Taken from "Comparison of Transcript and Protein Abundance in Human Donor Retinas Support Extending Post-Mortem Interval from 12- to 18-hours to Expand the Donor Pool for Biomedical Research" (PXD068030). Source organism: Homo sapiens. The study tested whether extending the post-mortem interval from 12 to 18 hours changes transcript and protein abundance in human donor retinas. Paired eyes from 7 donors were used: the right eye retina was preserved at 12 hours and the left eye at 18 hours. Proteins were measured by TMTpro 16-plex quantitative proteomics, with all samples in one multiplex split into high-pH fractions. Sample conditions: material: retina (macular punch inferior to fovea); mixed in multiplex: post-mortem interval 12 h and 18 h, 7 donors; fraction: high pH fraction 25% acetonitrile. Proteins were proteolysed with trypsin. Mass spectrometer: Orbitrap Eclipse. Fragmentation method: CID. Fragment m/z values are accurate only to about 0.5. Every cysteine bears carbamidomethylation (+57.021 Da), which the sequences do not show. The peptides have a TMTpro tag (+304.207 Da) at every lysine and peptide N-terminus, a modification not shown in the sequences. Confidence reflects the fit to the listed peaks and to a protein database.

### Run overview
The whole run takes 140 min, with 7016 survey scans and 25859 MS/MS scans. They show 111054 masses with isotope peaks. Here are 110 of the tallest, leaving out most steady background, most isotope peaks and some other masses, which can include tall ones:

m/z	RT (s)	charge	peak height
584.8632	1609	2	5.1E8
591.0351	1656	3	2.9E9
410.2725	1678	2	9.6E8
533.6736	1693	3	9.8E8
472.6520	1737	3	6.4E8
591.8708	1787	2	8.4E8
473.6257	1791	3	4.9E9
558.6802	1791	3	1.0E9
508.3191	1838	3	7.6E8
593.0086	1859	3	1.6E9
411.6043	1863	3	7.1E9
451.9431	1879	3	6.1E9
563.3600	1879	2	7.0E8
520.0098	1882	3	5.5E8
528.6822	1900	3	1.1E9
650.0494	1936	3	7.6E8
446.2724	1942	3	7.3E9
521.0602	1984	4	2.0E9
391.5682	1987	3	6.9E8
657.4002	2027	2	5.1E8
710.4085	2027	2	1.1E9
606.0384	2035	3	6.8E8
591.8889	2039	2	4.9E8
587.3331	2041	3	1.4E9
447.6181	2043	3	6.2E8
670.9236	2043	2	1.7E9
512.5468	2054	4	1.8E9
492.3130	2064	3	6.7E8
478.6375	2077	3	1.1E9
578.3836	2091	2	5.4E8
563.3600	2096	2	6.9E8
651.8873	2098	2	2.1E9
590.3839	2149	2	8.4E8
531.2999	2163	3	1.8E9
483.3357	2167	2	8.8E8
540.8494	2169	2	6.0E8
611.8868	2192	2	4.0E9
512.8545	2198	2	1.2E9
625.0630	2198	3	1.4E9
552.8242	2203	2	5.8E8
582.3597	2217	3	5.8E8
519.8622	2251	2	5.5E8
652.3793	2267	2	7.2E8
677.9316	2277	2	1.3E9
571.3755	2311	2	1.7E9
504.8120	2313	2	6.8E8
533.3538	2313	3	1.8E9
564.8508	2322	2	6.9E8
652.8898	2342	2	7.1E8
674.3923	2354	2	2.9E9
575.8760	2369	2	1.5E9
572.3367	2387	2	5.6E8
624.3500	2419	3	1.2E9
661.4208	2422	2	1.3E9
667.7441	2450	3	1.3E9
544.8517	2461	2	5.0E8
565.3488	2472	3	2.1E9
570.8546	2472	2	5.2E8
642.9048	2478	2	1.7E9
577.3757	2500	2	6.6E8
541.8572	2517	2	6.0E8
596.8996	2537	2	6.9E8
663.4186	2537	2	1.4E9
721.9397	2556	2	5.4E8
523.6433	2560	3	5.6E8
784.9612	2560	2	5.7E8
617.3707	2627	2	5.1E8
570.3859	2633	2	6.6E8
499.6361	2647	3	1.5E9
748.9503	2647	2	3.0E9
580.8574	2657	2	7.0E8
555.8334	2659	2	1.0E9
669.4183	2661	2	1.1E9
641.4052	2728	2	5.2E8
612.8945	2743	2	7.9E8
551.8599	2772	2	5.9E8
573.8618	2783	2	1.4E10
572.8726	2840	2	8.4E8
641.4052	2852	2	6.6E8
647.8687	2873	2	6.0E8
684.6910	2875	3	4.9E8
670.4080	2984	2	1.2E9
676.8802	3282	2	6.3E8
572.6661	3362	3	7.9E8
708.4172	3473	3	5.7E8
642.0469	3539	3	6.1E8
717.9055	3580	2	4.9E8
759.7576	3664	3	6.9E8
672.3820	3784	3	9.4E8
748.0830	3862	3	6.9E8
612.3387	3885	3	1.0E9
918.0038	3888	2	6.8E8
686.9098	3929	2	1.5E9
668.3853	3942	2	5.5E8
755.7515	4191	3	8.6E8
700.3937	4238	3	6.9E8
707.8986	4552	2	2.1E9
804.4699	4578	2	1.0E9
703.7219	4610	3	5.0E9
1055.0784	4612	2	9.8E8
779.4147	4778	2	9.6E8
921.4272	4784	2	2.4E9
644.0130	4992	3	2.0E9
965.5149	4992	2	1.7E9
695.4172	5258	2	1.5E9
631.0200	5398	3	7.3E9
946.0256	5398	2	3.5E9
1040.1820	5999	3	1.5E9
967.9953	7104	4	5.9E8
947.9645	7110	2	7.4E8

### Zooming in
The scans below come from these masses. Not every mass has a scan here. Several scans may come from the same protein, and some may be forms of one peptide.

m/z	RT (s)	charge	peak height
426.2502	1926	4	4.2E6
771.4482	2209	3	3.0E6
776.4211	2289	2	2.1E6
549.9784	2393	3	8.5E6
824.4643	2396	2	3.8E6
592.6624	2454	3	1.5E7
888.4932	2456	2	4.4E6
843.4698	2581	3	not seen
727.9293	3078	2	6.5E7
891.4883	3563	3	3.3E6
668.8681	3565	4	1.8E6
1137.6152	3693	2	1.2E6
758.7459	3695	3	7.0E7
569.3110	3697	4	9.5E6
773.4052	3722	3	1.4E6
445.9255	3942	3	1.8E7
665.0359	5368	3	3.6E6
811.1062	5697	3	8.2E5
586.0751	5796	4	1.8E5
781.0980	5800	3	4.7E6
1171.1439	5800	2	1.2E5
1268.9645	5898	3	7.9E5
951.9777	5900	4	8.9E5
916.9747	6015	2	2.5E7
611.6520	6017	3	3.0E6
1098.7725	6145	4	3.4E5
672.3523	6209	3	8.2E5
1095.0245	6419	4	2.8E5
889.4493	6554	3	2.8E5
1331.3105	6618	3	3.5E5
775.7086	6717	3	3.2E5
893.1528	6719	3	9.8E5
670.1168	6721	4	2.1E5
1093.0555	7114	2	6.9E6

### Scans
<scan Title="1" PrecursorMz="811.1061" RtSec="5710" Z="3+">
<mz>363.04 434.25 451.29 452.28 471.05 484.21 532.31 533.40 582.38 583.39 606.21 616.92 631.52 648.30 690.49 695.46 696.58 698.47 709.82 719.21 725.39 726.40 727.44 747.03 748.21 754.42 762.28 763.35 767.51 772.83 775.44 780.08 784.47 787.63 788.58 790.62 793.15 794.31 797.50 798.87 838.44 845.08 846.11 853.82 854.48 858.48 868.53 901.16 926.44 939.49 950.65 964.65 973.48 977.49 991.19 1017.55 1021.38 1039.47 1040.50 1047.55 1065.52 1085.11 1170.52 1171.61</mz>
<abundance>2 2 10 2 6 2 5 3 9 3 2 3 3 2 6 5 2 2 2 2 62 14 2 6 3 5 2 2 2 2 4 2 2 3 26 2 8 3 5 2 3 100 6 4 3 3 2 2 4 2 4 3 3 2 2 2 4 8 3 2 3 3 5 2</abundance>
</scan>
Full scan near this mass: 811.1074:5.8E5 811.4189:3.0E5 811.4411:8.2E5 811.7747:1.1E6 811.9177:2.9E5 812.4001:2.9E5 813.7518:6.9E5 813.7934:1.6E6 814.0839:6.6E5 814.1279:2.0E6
Top hit: DLTTELSWELTIPPEVQR
ID confidence: 90%
Next best: none found
Protein: ER membrane protein complex subunit 1 (EMC1, Q8N766)
Assignments:
y_6: 725.39
y_7: 838.44
y_8: 939.49
y_13++: 784.47
b_6: 977.49
b_9++: 690.49
b_10++: 747.03
b_11++: 797.50
y_10-H2O++: 582.38
b_11-H2O++: 788.58
b_12-H2O++: 845.08
y_6 M+1: 726.40

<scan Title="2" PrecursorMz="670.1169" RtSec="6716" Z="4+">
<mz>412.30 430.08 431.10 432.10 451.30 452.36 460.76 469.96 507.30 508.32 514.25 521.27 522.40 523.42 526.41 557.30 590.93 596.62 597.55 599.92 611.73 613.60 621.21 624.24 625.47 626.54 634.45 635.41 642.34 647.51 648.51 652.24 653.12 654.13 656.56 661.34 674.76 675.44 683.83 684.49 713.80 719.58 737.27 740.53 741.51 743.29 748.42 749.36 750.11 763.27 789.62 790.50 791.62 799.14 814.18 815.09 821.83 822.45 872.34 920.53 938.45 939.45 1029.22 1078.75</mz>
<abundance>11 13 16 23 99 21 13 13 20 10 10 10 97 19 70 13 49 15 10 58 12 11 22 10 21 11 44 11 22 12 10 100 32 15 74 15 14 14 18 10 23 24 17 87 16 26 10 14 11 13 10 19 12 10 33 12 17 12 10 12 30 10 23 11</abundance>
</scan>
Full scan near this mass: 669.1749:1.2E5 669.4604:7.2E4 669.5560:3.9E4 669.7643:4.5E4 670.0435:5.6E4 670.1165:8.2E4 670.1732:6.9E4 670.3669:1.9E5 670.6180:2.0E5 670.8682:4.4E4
Top hit: QSSESDIESVIYTIEAVAK
ID confidence: 99%
Next best: none found
Protein: HMG box transcription factor BBX (BBX, Q8WY36)
Assignments:
y_1: 451.30
y_2: 522.40
y_8++: 599.92
y_9++: 656.56
y_11++: 749.36
y_12++: 814.18
b_6: 938.45
b_9++: 634.45
b_10++: 683.83
b_11++: 740.53
b_13++: 872.34
b_16++: 1029.22
b_17++: 1078.75
y_1 M+1: 452.36
y_2 M+1: 523.42
b_6 M+1: 939.45

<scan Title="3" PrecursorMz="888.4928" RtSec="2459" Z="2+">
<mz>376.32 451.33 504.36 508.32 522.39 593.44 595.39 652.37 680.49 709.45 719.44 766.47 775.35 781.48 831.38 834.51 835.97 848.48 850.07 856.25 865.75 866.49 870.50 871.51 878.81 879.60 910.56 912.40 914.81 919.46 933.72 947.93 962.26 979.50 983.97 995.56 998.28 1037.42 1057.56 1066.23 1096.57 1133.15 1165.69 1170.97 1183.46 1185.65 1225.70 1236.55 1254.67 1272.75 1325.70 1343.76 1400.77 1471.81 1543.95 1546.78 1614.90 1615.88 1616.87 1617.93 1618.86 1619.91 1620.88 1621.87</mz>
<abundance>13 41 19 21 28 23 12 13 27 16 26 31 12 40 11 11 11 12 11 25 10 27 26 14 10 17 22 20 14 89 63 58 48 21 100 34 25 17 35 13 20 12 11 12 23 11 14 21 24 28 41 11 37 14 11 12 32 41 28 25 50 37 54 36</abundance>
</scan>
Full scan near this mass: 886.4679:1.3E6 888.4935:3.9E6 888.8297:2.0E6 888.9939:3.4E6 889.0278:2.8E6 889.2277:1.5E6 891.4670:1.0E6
Top hit: AGASQFETSAAK
ID confidence: 99%
Next best: none found
Protein: Vesicle-associated membrane protein 2 (VAMP2, P63027) (or a close relative)
Assignments:
y_1: 451.33
y_2: 522.39
y_3: 593.44
y_4: 680.49
y_5: 781.48
y_6: 910.56
y_7: 1057.56
y_8: 1185.65
y_9: 1272.75
y_10: 1343.76
y_11: 1400.77
b_1: 376.32
b_3: 504.36
b_5: 719.44
b_6: 866.49
b_7: 995.56
b_8: 1096.57
b_10: 1254.67
b_11: 1325.70
b_6-H2O: 848.48
b_9-H2O: 1165.69
b_10-H2O: 1236.55
prec-H2O++: 879.60

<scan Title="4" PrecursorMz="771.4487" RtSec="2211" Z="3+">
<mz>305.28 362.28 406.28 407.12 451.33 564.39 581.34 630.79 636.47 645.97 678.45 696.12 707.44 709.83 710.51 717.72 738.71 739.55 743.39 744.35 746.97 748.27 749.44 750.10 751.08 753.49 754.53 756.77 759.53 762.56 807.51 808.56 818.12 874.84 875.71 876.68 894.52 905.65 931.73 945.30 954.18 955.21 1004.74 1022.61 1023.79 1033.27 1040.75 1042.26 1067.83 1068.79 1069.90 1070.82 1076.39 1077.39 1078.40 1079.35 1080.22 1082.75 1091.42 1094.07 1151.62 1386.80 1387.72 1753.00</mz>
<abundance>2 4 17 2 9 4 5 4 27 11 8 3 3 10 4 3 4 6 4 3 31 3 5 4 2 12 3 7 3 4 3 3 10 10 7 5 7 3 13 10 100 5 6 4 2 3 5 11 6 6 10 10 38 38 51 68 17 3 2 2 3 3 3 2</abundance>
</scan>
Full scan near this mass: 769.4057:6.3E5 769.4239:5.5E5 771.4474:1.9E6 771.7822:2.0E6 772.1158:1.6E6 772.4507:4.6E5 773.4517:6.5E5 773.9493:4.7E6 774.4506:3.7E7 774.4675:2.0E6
Top hit: TPPKEEQSENLK
ID confidence: 99%
Next best: none found
Protein: Protein odr-4 homolog (ODR4, Q5SWX8)
Assignments:
y_1: 451.33
y_2: 564.39
y_3: 678.45
y_4: 807.51
y_5: 894.52
y_6: 1022.61
y_7: 1151.62
y_10++: 905.65
y_11++: 954.18
y_11+++: 636.47
b_1: 406.28
b_5++: 581.34
b_6++: 645.97
b_7++: 709.83
b_8++: 753.49
b_9++: 818.12
b_10++: 874.84
b_11++: 931.73
y_11-H2O++: 945.30
b_1 M+1: 407.12
y_6 M+1: 1023.79

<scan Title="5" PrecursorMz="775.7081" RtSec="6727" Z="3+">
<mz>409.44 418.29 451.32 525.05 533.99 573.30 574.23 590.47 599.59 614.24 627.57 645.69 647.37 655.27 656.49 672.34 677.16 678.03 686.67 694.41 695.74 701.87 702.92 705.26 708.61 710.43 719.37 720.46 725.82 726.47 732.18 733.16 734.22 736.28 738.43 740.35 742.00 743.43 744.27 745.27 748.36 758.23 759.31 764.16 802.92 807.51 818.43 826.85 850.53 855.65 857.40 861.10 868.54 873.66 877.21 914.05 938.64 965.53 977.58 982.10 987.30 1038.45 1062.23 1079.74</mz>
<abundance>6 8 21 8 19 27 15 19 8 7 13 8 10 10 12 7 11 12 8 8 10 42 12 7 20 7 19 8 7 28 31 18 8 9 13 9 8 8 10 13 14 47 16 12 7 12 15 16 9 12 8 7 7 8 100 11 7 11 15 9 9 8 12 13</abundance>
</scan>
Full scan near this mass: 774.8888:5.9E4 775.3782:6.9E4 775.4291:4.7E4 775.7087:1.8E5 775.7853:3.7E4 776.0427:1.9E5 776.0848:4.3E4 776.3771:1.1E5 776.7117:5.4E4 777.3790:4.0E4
Top hit: VAEDVFTMDYNYPLCAL
ID confidence: 90%
Next best: none found
Protein: Tubby protein homolog (TUB, P50607)
Assignments:
y_5: 573.30
y_6: 736.28
y_7: 850.53
b_4: 719.37
b_5: 818.43
b_6: 965.53
b_8++: 599.59
b_10++: 738.43
b_12++: 877.21
b_14++: 982.10
b_15++: 1062.23
b_8-H2O++: 590.47
b_4 M+1: 720.46

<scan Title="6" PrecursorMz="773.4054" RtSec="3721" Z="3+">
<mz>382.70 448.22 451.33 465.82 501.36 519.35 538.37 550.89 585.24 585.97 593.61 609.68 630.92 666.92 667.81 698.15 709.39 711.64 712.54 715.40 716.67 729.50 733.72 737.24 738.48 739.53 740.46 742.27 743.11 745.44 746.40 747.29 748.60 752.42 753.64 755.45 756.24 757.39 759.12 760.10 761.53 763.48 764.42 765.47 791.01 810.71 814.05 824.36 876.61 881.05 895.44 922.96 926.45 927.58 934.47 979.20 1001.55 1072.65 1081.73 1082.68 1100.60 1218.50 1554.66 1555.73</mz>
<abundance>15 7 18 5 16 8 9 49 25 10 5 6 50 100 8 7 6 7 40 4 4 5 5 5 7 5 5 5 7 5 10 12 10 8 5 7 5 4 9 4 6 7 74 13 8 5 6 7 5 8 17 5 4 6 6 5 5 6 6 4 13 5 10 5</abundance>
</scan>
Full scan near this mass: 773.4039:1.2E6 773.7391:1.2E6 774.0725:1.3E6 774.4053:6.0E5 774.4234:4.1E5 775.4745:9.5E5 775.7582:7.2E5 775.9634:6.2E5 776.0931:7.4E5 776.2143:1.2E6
Top hit: TIPANEAVCYMPESK
ID confidence: 99%
Next best: none found
Protein: Isoleucine--tRNA ligase, mitochondrial (IARS2, Q9NSE4)
Assignments:
y_1: 451.33
y_2: 538.37
y_4: 764.42
y_4++: 382.70
y_5: 895.44
y_5++: 448.22
y_7: 1218.50
y_7++: 609.68
y_10++: 759.12
b_2: 519.35
b_7: 1001.55
b_8: 1100.60
b_8++: 550.89
b_9++: 630.92
b_10++: 712.54
b_11: 1554.66
b_14++: 934.47
y_4-H2O: 746.40
b_7++ or b_2-H2O: 501.36
y_4 M+1: 765.47
b_11 M+1: 1555.73

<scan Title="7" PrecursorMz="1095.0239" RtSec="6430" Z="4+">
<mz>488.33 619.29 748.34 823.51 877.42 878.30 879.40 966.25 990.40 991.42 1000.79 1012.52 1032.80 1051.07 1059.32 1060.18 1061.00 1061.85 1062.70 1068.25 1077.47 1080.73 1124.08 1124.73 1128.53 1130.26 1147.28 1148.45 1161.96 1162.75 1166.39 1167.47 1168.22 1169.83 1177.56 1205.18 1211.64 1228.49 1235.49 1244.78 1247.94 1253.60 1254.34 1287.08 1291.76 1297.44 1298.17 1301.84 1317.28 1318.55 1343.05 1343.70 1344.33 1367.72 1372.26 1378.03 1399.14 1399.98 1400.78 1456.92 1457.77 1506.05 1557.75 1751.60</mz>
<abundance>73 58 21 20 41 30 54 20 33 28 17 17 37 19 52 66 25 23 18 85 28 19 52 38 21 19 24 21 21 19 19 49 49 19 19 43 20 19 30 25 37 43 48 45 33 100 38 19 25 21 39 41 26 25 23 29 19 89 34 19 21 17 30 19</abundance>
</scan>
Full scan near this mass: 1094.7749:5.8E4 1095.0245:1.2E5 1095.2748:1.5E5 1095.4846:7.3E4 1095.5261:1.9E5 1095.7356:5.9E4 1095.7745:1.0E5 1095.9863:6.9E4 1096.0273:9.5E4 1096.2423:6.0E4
Top hit: EYLIMGLDGATYDLEGHPQYLLDSNSWIEEMPSER with an M+1 precursor
ID confidence: 85%
Next best: anything else (prob. 15%)
Protein: Complement C4-A (C4A, P0C0L4) (or a close relative)
Assignments:
y_4: 488.33
y_5: 619.29
y_6: 748.34
y_7: 877.42
y_8: 990.40
y_19++: 1166.39
b_4: 823.51
b_7: 1124.73
b_10: 1367.72
b_21++: 1343.05
b_22++: 1399.14
b_23++: 1456.92
b_25++: 1557.75

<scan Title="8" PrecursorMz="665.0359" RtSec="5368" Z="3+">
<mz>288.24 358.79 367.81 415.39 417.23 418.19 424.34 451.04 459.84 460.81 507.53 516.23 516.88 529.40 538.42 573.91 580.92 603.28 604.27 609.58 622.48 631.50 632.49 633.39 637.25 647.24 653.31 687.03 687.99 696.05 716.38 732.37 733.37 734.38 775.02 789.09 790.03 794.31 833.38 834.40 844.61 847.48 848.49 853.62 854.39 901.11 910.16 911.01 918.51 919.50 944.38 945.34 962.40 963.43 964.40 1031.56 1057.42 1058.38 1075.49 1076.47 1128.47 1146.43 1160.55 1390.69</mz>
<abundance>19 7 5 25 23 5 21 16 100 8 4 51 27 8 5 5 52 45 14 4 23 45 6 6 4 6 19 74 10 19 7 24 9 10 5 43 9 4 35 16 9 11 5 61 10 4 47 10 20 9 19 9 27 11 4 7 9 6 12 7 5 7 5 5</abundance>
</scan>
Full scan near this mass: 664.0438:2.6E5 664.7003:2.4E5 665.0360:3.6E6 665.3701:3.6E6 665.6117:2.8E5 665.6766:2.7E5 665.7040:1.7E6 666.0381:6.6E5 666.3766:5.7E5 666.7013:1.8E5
Top hit: SLQTLALETEWELR
ID confidence: 99%
Next best: none found
Protein: ER membrane protein complex subunit 1 (EMC1, Q8N766)
Assignments:
y_2: 288.24
y_3: 417.23
y_4: 603.28
y_5: 732.37
y_6: 833.38
y_7: 962.40
y_8: 1075.49
y_8++: 538.42
y_9: 1146.43
y_9++: 573.91
b_3: 633.39
b_4: 734.38
b_5: 847.48
b_5++: 424.34
b_6: 918.51
b_6++: 459.84
b_7: 1031.56
b_7++: 516.23
b_8: 1160.55
b_8++: 580.92
b_9++: 631.50
b_10: 1390.69
b_10++: 696.05
b_11++: 789.09
b_12++: 853.62
b_13++: 910.16
y_7-H2O: 944.38
y_8-H2O++: 529.40
y_9-H2O: 1128.47
b_4-H2O: 716.38
b_7-H2O++: 507.53
b_9-H2O++: 622.48
b_10-H2O++: 687.03
b_12-H2O++: 844.61
b_13-H2O++: 901.11
y_3 M+1: 418.19
y_4 M+1: 604.27
y_5 M+1: 733.37
y_6 M+1: 834.40
b_5 M+1: 848.49
b_6 M+1: 919.50
y_7-H2O M+1: 945.34
y_7 M+1: 963.43
y_8 M+1: 1076.47

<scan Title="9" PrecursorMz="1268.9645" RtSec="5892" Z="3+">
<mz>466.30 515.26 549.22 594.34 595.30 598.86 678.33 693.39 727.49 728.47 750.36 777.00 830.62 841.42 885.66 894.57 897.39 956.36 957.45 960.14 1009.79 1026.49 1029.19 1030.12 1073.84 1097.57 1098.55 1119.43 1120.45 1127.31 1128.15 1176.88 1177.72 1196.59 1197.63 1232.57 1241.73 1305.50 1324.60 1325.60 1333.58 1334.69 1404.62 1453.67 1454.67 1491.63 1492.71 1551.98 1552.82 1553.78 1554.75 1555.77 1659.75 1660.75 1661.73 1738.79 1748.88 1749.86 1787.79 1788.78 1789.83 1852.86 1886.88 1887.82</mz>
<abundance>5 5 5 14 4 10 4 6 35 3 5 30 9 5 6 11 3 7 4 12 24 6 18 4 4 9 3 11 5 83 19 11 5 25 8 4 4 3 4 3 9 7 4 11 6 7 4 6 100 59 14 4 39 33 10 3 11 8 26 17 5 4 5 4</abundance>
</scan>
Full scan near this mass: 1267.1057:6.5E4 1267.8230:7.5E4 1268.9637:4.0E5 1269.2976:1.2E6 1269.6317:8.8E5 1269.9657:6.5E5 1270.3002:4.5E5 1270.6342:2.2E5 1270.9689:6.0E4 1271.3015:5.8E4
Top hit: ECVGFEAVQEVPVGLVQPASATLYDYYNPER
ID confidence: 99%
Next best: none found
Protein: Complement C4-A (C4A, P0C0L4) (or a close relative)
Assignments:
y_4: 515.26
y_5: 678.33
y_6: 841.42
y_7: 956.36
y_8: 1119.43
y_9: 1232.57
y_10: 1333.58
y_11: 1404.62
y_12: 1491.63
y_14: 1659.75
y_14++: 830.62
y_15: 1787.79
y_15++: 894.57
y_16: 1886.88
y_18++: 1029.19
y_20++: 1127.31
y_21++: 1176.88
b_2: 594.34
b_3: 693.39
b_4: 750.36
b_5: 897.39
b_6: 1026.49
b_7: 1097.57
b_8: 1196.59
b_8++: 598.86
b_9: 1324.60
b_10: 1453.67
b_10++: 727.49
b_11: 1552.82
b_11++: 777.00
b_13: 1748.88
b_15++: 960.14
b_16++: 1009.79
b_2 M+1: 595.30
y_7 M+1: 957.45
b_7 M+1: 1098.55
y_8 M+1: 1120.45
b_8 M+1: 1197.63
b_9 M+1: 1325.60
y_12 M+1: 1492.71
b_11 M+1: 1553.78
y_14 M+1: 1660.75
b_13 M+1: 1749.86
y_15 M+1: 1788.78
y_16 M+1: 1887.82

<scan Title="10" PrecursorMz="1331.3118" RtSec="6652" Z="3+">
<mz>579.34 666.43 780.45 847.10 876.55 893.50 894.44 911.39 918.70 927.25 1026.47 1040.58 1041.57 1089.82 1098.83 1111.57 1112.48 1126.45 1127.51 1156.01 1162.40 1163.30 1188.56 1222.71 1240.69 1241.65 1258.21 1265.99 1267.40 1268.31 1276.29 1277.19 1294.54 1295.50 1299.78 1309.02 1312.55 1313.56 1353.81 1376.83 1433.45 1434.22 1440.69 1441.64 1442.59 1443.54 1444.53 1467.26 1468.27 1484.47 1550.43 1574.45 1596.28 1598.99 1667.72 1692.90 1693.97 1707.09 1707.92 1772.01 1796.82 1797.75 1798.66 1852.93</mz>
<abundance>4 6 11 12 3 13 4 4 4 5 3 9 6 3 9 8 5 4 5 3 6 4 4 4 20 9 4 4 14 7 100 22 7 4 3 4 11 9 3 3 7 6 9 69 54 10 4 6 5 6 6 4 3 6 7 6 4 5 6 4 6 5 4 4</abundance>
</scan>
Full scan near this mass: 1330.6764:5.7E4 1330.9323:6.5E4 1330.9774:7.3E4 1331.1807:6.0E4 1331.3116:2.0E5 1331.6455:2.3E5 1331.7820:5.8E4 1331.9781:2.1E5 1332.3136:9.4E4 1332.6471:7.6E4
Top hit: GFTDADNTWEPEENLDCPELIEAFLNSQK with an M+1 precursor
ID confidence: 45%
Next best: GFTDADNTWEPEEN[Deamidated]LDCPELIEAFLNSQK (prob. 35%); anything else (prob. 20%)
Protein: Chromobox protein homolog 3 (CBX3, Q13185), if the peptide is right
Assignments for the leading candidate:
y_2: 579.34
y_3: 666.43
y_4: 780.45
y_5: 893.50
y_6: 1040.58
y_7: 1111.57
y_8: 1240.69
y_9: 1353.81
y_12: 1692.90
y_12++: 847.10
y_13: 1852.93
b_6: 911.39
b_8: 1126.45
b_9: 1312.55
b_10: 1441.64
b_12: 1667.72
b_13: 1796.82
b_22++: 1440.69
y_5-NH3: 876.55
y_8-H2O: 1222.71
b_9-H2O: 1294.54
b_23-H2O++: 1467.26
y_5 M+1: 894.44
y_6 M+1: 1041.57
y_7 M+1: 1112.48
y_8 M+1: 1241.65
b_9 M+1: 1313.56
b_10 M+1: 1442.59
y_12 M+1: 1693.97
b_13 M+1: 1797.75

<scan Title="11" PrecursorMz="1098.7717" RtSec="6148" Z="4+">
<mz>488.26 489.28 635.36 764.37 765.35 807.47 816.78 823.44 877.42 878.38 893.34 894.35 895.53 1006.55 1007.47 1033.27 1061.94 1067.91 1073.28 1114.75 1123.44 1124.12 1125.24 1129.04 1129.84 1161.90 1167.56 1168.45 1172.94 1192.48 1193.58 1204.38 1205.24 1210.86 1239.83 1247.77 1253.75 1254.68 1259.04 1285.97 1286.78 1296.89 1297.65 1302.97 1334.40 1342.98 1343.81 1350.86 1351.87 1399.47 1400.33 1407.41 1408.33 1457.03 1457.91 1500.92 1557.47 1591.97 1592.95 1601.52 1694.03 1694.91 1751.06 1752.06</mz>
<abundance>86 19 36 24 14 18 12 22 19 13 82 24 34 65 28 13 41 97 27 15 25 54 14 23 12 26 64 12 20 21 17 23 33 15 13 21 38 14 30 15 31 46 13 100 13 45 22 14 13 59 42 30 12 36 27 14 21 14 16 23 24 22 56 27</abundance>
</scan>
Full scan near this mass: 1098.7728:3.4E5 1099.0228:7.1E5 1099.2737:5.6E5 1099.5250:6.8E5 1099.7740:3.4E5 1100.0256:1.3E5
Top hit: EYLIMGLDGATYDLEGHPQYLLDSNSWIEEM[Oxidation]PSER
ID confidence: 90%
Next best: none found
Protein: Complement C4-A (C4A, P0C0L4) (or a close relative)
Assignments:
y_4: 488.26
y_5: 635.36
y_6: 764.37
y_7: 893.34
y_8: 1006.55
y_9: 1192.48
b_4: 823.44
b_8: 1239.83
b_9: 1296.89
b_21++: 1342.98
b_22++: 1399.47
b_23++: 1457.03
b_25++: 1557.47
b_27++: 1694.03
b_26-H2O++: 1591.97
y_4 M+1: 489.28
y_6 M+1: 765.35
y_7 M+1: 894.35
y_8 M+1: 1007.47
y_9 M+1: 1193.58

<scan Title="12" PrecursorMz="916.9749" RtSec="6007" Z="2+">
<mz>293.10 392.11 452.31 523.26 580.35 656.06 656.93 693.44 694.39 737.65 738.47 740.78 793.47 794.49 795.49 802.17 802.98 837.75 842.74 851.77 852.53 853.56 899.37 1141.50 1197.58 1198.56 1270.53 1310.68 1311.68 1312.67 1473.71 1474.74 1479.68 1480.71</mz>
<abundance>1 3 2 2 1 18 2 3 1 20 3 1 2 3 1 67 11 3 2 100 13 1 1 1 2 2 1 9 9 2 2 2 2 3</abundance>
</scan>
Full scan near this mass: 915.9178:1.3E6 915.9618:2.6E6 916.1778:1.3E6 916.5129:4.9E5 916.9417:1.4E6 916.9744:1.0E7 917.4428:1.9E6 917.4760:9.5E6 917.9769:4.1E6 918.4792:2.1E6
Top hit: FQLTDCQIYEVL
ID confidence: 90%
Next best: none found
Protein: Dihydropyrimidinase-related protein 2 (DPYSL2, Q16555)
Assignments:
y_4: 523.26
b_1: 452.31
b_2: 580.35
b_3: 693.44
b_4: 794.49
b_7: 1197.58
b_8: 1310.68
b_9: 1473.71
b_3 M+1: 694.39
b_4 M+1: 795.49
b_7 M+1: 1198.56
b_8 M+1: 1311.68

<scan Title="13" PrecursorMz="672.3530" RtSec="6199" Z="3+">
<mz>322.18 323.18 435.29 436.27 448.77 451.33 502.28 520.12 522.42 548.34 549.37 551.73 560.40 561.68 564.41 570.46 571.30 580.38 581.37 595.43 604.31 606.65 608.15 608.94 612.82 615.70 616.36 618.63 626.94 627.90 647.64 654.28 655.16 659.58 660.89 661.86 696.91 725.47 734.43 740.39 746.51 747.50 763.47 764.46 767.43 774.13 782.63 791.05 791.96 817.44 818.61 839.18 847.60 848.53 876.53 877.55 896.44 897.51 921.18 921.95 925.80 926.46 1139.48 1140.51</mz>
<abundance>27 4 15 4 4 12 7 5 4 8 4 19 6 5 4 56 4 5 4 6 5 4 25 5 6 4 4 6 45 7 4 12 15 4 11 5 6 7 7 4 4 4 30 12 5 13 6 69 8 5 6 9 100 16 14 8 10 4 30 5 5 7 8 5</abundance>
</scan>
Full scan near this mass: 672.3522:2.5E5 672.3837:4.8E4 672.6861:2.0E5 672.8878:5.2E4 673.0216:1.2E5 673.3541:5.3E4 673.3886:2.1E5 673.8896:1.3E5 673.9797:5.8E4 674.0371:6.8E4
Top hit: FEDAENEISQLIFR
ID confidence: 99%
Next best: none found
Protein: Lebercilin (LCA5, Q86VQ0)
Assignments:
y_2: 322.18
y_3: 435.29
y_4: 548.34
y_6: 763.47
y_7: 876.53
y_9++: 560.40
b_4: 767.43
b_5: 896.44
b_7: 1139.48
b_7++: 570.46
b_8++: 626.94
b_10++: 734.43
b_11++: 791.05
b_12++: 847.60
b_13++: 921.18
y_3 M+1: 436.27
y_6 M+1: 764.46
y_7 M+1: 877.55
b_5 M+1: 897.51
b_7 M+1: 1140.51

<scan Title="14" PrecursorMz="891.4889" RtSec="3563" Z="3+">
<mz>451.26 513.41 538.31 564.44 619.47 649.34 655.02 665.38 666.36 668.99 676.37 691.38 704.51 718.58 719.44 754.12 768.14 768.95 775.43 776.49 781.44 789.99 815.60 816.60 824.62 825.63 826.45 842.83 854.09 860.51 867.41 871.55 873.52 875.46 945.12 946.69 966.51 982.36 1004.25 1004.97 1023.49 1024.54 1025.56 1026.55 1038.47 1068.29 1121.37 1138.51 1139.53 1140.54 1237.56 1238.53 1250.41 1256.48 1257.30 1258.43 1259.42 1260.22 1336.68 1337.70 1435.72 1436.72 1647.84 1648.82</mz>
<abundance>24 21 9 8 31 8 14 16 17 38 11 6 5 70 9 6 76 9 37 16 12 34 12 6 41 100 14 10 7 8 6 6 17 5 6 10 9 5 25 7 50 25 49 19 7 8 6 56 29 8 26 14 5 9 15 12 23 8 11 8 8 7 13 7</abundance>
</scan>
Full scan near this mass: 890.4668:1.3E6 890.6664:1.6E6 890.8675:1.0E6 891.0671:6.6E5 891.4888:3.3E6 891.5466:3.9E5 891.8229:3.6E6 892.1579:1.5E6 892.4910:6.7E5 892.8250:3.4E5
Top hit: SLGNVIHPDVVVN[Deamidated]GGQDQSK
ID confidence: 98%
Next best: none found
Protein: Isoleucine--tRNA ligase, mitochondrial (IARS2, Q9NSE4)
Assignments:
y_1: 451.26
y_2: 538.31
y_3: 666.36
y_4: 781.44
y_6: 966.51
y_7: 1023.49
y_8: 1138.51
y_9: 1237.56
y_13: 1647.84
y_13++: 824.62
y_17+++: 704.51
b_4: 676.37
b_5: 775.43
b_7: 1025.56
b_7++: 513.41
b_12++: 768.14
b_13++: 825.63
b_14++: 854.09
b_16++: 946.69
b_17++: 1004.25
b_18++: 1068.29
y_3-NH3: 649.34
y_13-H2O++: 815.60
b_6-NH3: 871.55
b_15-H2O++: 873.52
a_6: 860.51
b_9++ or y_9++: 619.47
y_10++ or b_10++: 668.99
y_11++ or b_11++: 718.58
y_10 or b_10: 1336.68
b_5 M+1: 776.49
y_7 M+1: 1024.54
b_7 M+1: 1026.55
y_8 M+1: 1139.53
y_9 M+1: 1238.53
y_13 M+1: 1648.82

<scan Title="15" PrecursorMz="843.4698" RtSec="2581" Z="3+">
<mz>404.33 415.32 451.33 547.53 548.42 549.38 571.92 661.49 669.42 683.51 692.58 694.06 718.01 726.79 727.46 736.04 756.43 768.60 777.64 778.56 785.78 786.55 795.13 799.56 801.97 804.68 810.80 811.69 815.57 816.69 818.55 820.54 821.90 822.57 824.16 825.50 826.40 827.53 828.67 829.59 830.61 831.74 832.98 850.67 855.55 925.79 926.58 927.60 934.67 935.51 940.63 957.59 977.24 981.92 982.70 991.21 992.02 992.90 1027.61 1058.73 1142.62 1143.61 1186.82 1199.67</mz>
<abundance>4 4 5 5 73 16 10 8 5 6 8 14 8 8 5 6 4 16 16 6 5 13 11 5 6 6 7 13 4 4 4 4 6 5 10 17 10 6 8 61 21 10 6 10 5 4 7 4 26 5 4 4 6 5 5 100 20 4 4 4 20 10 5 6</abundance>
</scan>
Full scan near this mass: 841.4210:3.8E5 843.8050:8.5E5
Top hit: VHQSVATDGPSSTQPALPK
ID confidence: 99%
Next best: none found
Protein: NADH dehydrogenase [ubiquinone] iron-sulfur protein 7, mitochondrial (NDUFS7, O75251)
Assignments:
y_1: 451.33
y_2: 548.42
y_3: 661.49
y_5: 829.59
y_6: 957.59
y_7: 1058.73
y_11++: 694.06
y_13++: 801.97
b_1: 404.33
b_3: 669.42
b_4: 756.43
b_5: 855.55
b_6: 926.58
b_7: 1027.61
b_8: 1142.62
b_8++: 571.92
b_9: 1199.67
b_11++: 692.58
b_12++: 736.04
b_13++: 786.55
b_14++: 850.67
b_16++: 934.67
b_17++: 991.21
y_5-H2O: 811.69
y_6-NH3: 940.63
y_14-H2O++: 828.67
b_13-H2O++: 777.64
y_2 M+1: 549.38
y_5 M+1: 830.61
b_6 M+1: 927.60
b_8 M+1: 1143.61

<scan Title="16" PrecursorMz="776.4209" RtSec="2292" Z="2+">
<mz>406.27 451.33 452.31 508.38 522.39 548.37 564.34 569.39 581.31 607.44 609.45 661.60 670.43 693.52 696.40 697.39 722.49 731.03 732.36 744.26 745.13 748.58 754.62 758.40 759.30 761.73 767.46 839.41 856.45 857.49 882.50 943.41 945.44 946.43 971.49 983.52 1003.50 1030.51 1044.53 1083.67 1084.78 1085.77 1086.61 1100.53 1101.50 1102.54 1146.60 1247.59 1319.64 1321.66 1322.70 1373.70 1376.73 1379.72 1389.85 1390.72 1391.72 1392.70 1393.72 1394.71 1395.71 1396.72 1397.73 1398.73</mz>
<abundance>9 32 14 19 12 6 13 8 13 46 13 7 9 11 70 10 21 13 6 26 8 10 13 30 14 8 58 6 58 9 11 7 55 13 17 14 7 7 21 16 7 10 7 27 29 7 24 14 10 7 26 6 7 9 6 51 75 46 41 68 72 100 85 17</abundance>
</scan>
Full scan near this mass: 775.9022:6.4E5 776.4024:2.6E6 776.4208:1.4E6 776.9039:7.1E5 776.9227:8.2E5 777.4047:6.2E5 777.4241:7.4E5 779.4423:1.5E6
Top hit: TYTCDVGK
ID confidence: 99%
Next best: none found
Protein: Retinol dehydrogenase 10 (RDH10, Q8IZV5)
Assignments:
y_1: 451.33
y_2: 508.38
y_3: 607.44
y_4: 722.49
y_5: 882.50
y_6: 983.52
y_7: 1146.60
b_1: 406.27
b_2: 569.39
b_3: 670.43
b_5: 945.44
b_6: 1044.53
b_7: 1101.50
prec-H2O++: 767.46
b_5 M+1: 946.43
b_7 M+1: 1102.54

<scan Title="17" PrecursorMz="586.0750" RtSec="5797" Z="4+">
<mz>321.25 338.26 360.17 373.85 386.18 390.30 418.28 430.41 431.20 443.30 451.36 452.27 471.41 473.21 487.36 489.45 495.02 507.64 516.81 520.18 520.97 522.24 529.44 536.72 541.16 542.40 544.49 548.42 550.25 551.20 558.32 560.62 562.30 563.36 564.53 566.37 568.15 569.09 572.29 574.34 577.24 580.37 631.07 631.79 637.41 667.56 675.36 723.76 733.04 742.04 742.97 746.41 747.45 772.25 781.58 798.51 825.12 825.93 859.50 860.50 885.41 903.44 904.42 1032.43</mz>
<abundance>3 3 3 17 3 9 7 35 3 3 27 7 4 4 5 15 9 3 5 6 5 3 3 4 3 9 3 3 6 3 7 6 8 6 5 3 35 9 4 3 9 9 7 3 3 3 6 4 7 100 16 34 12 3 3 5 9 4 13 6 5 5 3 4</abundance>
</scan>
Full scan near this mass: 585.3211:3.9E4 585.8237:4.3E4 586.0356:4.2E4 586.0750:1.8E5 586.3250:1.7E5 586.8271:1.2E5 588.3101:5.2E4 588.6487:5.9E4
Top hit: AELGALPDDFIDSLEK
ID confidence: 90%
Next best: none found
Protein: Neurolysin, mitochondrial (NLN, Q9BYT8)
Assignments:
y_1: 451.36
y_2: 580.37
y_10++: 742.04
y_11++: 798.51
b_5: 746.41
b_5++: 373.85
b_6: 859.50
b_6++: 430.41
y_2-H2O: 562.30
b_13++ or y_12-H2O++: 825.12
y_1 M+1: 452.27
b_5 M+1: 747.45
b_6 M+1: 860.50

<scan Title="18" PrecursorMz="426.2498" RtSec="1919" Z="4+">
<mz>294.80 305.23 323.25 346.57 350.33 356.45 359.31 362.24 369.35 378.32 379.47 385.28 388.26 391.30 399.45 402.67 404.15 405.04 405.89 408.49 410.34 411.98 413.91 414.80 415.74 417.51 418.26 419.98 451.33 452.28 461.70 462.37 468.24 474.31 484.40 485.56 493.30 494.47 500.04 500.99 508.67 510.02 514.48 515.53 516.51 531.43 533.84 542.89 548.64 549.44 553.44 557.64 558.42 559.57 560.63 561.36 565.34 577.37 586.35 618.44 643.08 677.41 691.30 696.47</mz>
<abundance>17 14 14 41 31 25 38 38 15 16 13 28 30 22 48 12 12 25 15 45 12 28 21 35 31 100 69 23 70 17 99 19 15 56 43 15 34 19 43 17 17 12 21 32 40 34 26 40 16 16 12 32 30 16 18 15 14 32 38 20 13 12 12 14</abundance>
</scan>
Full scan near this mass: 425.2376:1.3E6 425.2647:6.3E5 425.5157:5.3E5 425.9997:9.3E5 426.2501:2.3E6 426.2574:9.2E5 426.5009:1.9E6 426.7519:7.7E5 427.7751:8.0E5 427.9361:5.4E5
Top hit: ILSHTEEHK
ID confidence: 98%
Next best: none found
Protein: Very-long-chain (3R)-3-hydroxyacyl-CoA dehydratase 2 (HACD2, Q6Y1H2)
Assignments:
y_1: 451.33
y_5++: 474.31
y_6++: 542.89
y_7++: 586.35
y_8++: 643.08
b_1: 418.26
b_2: 531.43
b_3: 618.44
b_4++: 378.32
b_6++: 493.30
y_1 M+1: 452.28

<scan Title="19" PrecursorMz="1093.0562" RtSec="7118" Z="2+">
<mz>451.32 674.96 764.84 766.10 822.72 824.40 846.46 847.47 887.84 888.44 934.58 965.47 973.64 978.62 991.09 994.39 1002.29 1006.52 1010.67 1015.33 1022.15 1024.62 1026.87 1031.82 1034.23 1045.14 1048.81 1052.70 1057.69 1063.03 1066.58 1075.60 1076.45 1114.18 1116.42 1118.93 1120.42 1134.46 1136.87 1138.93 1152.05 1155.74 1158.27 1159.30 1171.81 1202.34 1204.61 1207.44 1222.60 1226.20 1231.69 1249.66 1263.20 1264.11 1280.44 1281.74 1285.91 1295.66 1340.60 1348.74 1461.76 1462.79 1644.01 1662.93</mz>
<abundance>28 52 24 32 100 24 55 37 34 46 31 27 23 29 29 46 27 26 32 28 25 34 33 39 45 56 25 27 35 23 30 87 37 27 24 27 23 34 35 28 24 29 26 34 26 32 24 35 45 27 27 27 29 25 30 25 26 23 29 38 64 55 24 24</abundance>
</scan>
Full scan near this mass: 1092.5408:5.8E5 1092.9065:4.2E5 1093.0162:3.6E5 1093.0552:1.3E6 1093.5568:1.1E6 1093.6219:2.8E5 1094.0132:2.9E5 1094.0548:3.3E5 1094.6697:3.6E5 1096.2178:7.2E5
Top hit: ELEAVCQDVLSLLDNY
ID confidence: 75%
Next best: anything else (prob. 25%)
Protein: 14-3-3 protein gamma (YWHAG, P61981), if the peptide is right
Assignments:
b_5: 846.46
b_6: 1006.52
b_7: 1134.46
b_8: 1249.66
b_9: 1348.74
b_10: 1461.76
b_7-H2O: 1116.42
b_8-H2O: 1231.69
a_6: 978.62
b_5 M+1: 847.47
b_10 M+1: 1462.79

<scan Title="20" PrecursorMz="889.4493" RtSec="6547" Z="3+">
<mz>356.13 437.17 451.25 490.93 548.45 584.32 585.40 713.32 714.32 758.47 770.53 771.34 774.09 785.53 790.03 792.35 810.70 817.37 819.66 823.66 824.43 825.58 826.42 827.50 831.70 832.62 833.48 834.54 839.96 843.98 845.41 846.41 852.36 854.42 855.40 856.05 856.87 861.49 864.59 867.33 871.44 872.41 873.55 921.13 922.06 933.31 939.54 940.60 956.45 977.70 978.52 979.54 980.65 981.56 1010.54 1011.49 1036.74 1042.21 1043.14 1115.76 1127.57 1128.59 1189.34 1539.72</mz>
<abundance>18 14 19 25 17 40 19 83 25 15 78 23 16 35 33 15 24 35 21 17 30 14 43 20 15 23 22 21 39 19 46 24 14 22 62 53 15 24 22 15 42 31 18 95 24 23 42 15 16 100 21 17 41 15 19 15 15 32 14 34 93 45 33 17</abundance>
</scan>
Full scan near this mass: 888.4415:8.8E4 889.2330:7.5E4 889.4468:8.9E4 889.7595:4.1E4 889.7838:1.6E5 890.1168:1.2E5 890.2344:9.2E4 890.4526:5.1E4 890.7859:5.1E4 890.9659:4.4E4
Top hit: VANVEYFPEESSALIEFFDR
ID confidence: 90%
Next best: none found
Protein: Protein mono-ADP-ribosyltransferase PARP14 (PARP14, Q460N5)
Assignments:
y_3: 437.17
y_4: 584.32
y_5: 713.32
y_6: 826.42
y_7: 939.54
y_8: 1010.54
y_13: 1539.72
y_13++: 770.53
y_14++: 843.98
b_5: 817.37
b_6: 980.65
b_6++: 490.93
b_7: 1127.57
b_11++: 785.53
b_13++: 864.59
b_14++: 921.13
b_15++: 977.70
b_16++: 1042.21
b_17++: 1115.76
b_18++: 1189.34
b_13-H2O++: 855.40
y_4 M+1: 585.40
y_5 M+1: 714.32
y_6 M+1: 827.50
y_7 M+1: 940.60
b_6 M+1: 981.56
y_8 M+1: 1011.49
b_7 M+1: 1128.59

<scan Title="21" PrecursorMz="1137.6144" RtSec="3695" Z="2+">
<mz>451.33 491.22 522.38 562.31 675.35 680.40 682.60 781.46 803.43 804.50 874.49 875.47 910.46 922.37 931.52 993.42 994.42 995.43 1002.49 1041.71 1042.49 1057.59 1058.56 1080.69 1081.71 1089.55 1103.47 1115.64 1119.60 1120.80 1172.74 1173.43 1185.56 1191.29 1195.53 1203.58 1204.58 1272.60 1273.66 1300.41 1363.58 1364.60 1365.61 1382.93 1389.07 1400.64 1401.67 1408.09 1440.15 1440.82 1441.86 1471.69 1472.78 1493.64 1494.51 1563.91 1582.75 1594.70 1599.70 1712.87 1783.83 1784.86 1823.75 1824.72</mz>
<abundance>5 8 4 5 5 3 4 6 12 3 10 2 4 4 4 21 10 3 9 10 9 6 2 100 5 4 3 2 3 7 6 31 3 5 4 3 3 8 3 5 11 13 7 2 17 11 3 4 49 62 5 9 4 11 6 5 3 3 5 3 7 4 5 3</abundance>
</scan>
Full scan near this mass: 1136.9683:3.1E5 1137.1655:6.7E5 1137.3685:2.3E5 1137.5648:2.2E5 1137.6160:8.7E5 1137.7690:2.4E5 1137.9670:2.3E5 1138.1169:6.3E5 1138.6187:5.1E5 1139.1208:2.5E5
Relative to scan 3, the neutral mass is about 498.24 Da heavier. The peaks in common include scan 3's y_2, y_4, y_5, y_6, y_7, y_8, y_9 and y_11. Moved by the same mass: that scan's b_1 to 874.49 (b_6 here), b_3 to 1002.49 (b_8 here), b_6 to 1364.60 (b_11 here), b_7 to 1493.64 (b_12 here), b_8 to 1594.70 (b_13 here).
Top hit: ADALQAGASQFETSAAK
ID confidence: 99%
Next best: none found
Protein: Vesicle-associated membrane protein 2 (VAMP2, P63027) (or a close relative)
Assignments:
y_1: 451.33
y_2: 522.38
y_4: 680.40
y_5: 781.46
y_6: 910.46
y_7: 1057.59
y_8: 1185.56
y_9: 1272.60
y_11: 1400.64
y_12: 1471.69
y_13: 1599.70
y_14: 1712.87
y_15: 1783.83
b_2: 491.22
b_3: 562.31
b_4: 675.35
b_5: 803.43
b_6: 874.49
b_7: 931.52
b_8: 1002.49
b_9: 1089.55
b_11: 1364.60
b_12: 1493.64
b_13: 1594.70
b_16: 1823.75
y_13-NH3: 1582.75
b_5 M+1: 804.50
b_6 M+1: 875.47
y_7 M+1: 1058.56
y_9 M+1: 1273.66
b_11 M+1: 1365.61
y_11 M+1: 1401.67
y_12 M+1: 1472.78
b_12 M+1: 1494.51
y_15 M+1: 1784.86
b_16 M+1: 1824.72

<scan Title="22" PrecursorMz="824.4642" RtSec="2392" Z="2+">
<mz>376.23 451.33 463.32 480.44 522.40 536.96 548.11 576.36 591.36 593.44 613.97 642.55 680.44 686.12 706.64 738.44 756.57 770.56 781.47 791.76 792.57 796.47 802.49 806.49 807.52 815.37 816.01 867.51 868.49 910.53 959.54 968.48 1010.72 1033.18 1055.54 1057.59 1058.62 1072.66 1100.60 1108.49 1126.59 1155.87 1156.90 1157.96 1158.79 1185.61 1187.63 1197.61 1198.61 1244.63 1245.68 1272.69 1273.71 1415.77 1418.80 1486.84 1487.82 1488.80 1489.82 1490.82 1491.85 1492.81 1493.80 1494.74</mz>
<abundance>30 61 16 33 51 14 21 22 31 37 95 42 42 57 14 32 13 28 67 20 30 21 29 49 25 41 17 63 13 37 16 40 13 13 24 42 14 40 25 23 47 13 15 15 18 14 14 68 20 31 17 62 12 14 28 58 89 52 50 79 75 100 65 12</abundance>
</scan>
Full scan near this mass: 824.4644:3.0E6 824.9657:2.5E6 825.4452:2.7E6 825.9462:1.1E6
Relative to scan 3, the neutral mass is about 128.06 Da lighter. Recurring here: scan 3's y_2, y_3, y_4, y_5, y_6, y_7, y_8 and y_9. Shifted by that mass: scan 3's b_5 to 591.36 (b_3 here), b_6 to 738.44 (b_4 here), b_7 to 867.51 (b_5 here), b_8 to 968.48 (b_6 here), b_10 to 1126.59 (b_8 here).
Top hit: ASQFETSAAK
ID confidence: 99%
Next best: none found
Protein: Vesicle-associated membrane protein 2 (VAMP2, P63027) (or a close relative)
Assignments:
y_1: 451.33
y_2: 522.40
y_3: 593.44
y_4: 680.44
y_5: 781.47
y_6: 910.53
y_7: 1057.59
y_8: 1185.61
y_9: 1272.69
b_1: 376.23
b_2: 463.32
b_3: 591.36
b_4: 738.44
b_5: 867.51
b_6: 968.48
b_7: 1055.54
b_8: 1126.59
b_9: 1197.61
y_3-NH3: 576.36
b_8-H2O: 1108.49
prec-H2O++: 815.37
b_5 M+1: 868.49
y_7 M+1: 1058.62
b_9 M+1: 1198.61
y_9 M+1: 1273.71

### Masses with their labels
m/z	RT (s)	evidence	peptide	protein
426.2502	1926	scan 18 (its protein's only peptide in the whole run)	ILSHTEEHK	HACD2 (rests on one peptide)
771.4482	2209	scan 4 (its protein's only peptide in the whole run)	TPPKEEQSENLK	ODR4 (rests on one peptide)
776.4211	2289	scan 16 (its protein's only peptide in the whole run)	TYTCDVGK	RDH10 (rests on one peptide)
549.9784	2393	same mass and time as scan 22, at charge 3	ASQFETSAAK	VAMP2 (or a close relative)
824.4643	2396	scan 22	ASQFETSAAK	VAMP2 (or a close relative)
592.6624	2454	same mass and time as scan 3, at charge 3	AGASQFETSAAK	VAMP2 (or a close relative)
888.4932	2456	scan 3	AGASQFETSAAK	VAMP2 (or a close relative)
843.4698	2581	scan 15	VHQSVATDGPSSTQPALPK	NDUFS7
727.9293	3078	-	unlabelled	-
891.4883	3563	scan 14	SLGNVIHPDVVVN[Deamidated]GGQDQSK	IARS2
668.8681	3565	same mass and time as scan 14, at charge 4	SLGNVIHPDVVVN[Deamidated]GGQDQSK	IARS2
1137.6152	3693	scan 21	ADALQAGASQFETSAAK	VAMP2 (or a close relative)
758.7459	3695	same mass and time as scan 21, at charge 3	ADALQAGASQFETSAAK	VAMP2 (or a close relative)
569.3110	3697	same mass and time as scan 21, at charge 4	ADALQAGASQFETSAAK	VAMP2 (or a close relative)
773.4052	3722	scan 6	TIPANEAVCYMPESK	IARS2
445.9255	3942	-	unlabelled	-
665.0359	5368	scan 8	SLQTLALETEWELR	EMC1
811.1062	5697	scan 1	DLTTELSWELTIPPEVQR	EMC1
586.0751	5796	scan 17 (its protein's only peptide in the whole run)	AELGALPDDFIDSLEK	NLN (rests on one peptide)
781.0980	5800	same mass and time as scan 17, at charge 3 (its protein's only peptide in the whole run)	AELGALPDDFIDSLEK	NLN (rests on one peptide)
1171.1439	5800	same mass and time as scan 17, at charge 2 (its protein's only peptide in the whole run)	AELGALPDDFIDSLEK	NLN (rests on one peptide)
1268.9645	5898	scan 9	ECVGFEAVQEVPVGLVQPASATLYDYYNPER	C4A (or a close relative)
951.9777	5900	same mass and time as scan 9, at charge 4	ECVGFEAVQEVPVGLVQPASATLYDYYNPER	C4A (or a close relative)
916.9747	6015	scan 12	FQLTDCQIYEVL	DPYSL2
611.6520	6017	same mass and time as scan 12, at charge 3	FQLTDCQIYEVL	DPYSL2
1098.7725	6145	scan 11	EYLIMGLDGATYDLEGHPQYLLDSNSWIEEM[Oxidation]PSER	C4A (or a close relative)
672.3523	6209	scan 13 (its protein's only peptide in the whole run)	FEDAENEISQLIFR	LCA5 (rests on one peptide)
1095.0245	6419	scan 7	EYLIMGLDGATYDLEGHPQYLLDSNSWIEEMPSER with an M+1 precursor	C4A (or a close relative)
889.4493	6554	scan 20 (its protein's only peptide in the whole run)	VANVEYFPEESSALIEFFDR	PARP14 (rests on one peptide)
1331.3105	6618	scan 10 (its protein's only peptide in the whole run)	GFTDADNTWEPEENLDCPELIEAFLNSQK with an M+1 precursor (only a guess)	CBX3, if the peptide is right (rests on one peptide)
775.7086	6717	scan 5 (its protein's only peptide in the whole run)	VAEDVFTMDYNYPLCAL	TUB (rests on one peptide)
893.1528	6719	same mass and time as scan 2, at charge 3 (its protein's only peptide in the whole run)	QSSESDIESVIYTIEAVAK	BBX (rests on one peptide)
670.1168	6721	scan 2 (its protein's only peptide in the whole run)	QSSESDIESVIYTIEAVAK	BBX (rests on one peptide)
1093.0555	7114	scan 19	ELEAVCQDVLSLLDNY (uncertain)	YWHAG, if the peptide is right

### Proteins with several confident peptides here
- Scans 1 and 8: 2 peptides of ER membrane protein complex subunit 1 (EMC1, Q8N766). These scans cover residues 244-257 and 689-706 of its 993 residues.
- Scans 3, 21 and 22: 3 peptides of Vesicle-associated membrane protein 2 (VAMP2, P63027). These scans cover residues 67-83 of its 116 residues. Each could also come from a close relative.
- Scans 6 and 14: 2 peptides of Isoleucine--tRNA ligase, mitochondrial (IARS2, Q9NSE4). These scans cover residues 303-317 and 668-687 of its 1012 residues.
- Scans 7, 9 and 11: 2 peptides of Complement C4-A (C4A, P0C0L4). These scans cover residues 1534-1564 and 1682-1716 of its 1744 residues. Each could also come from a close relative.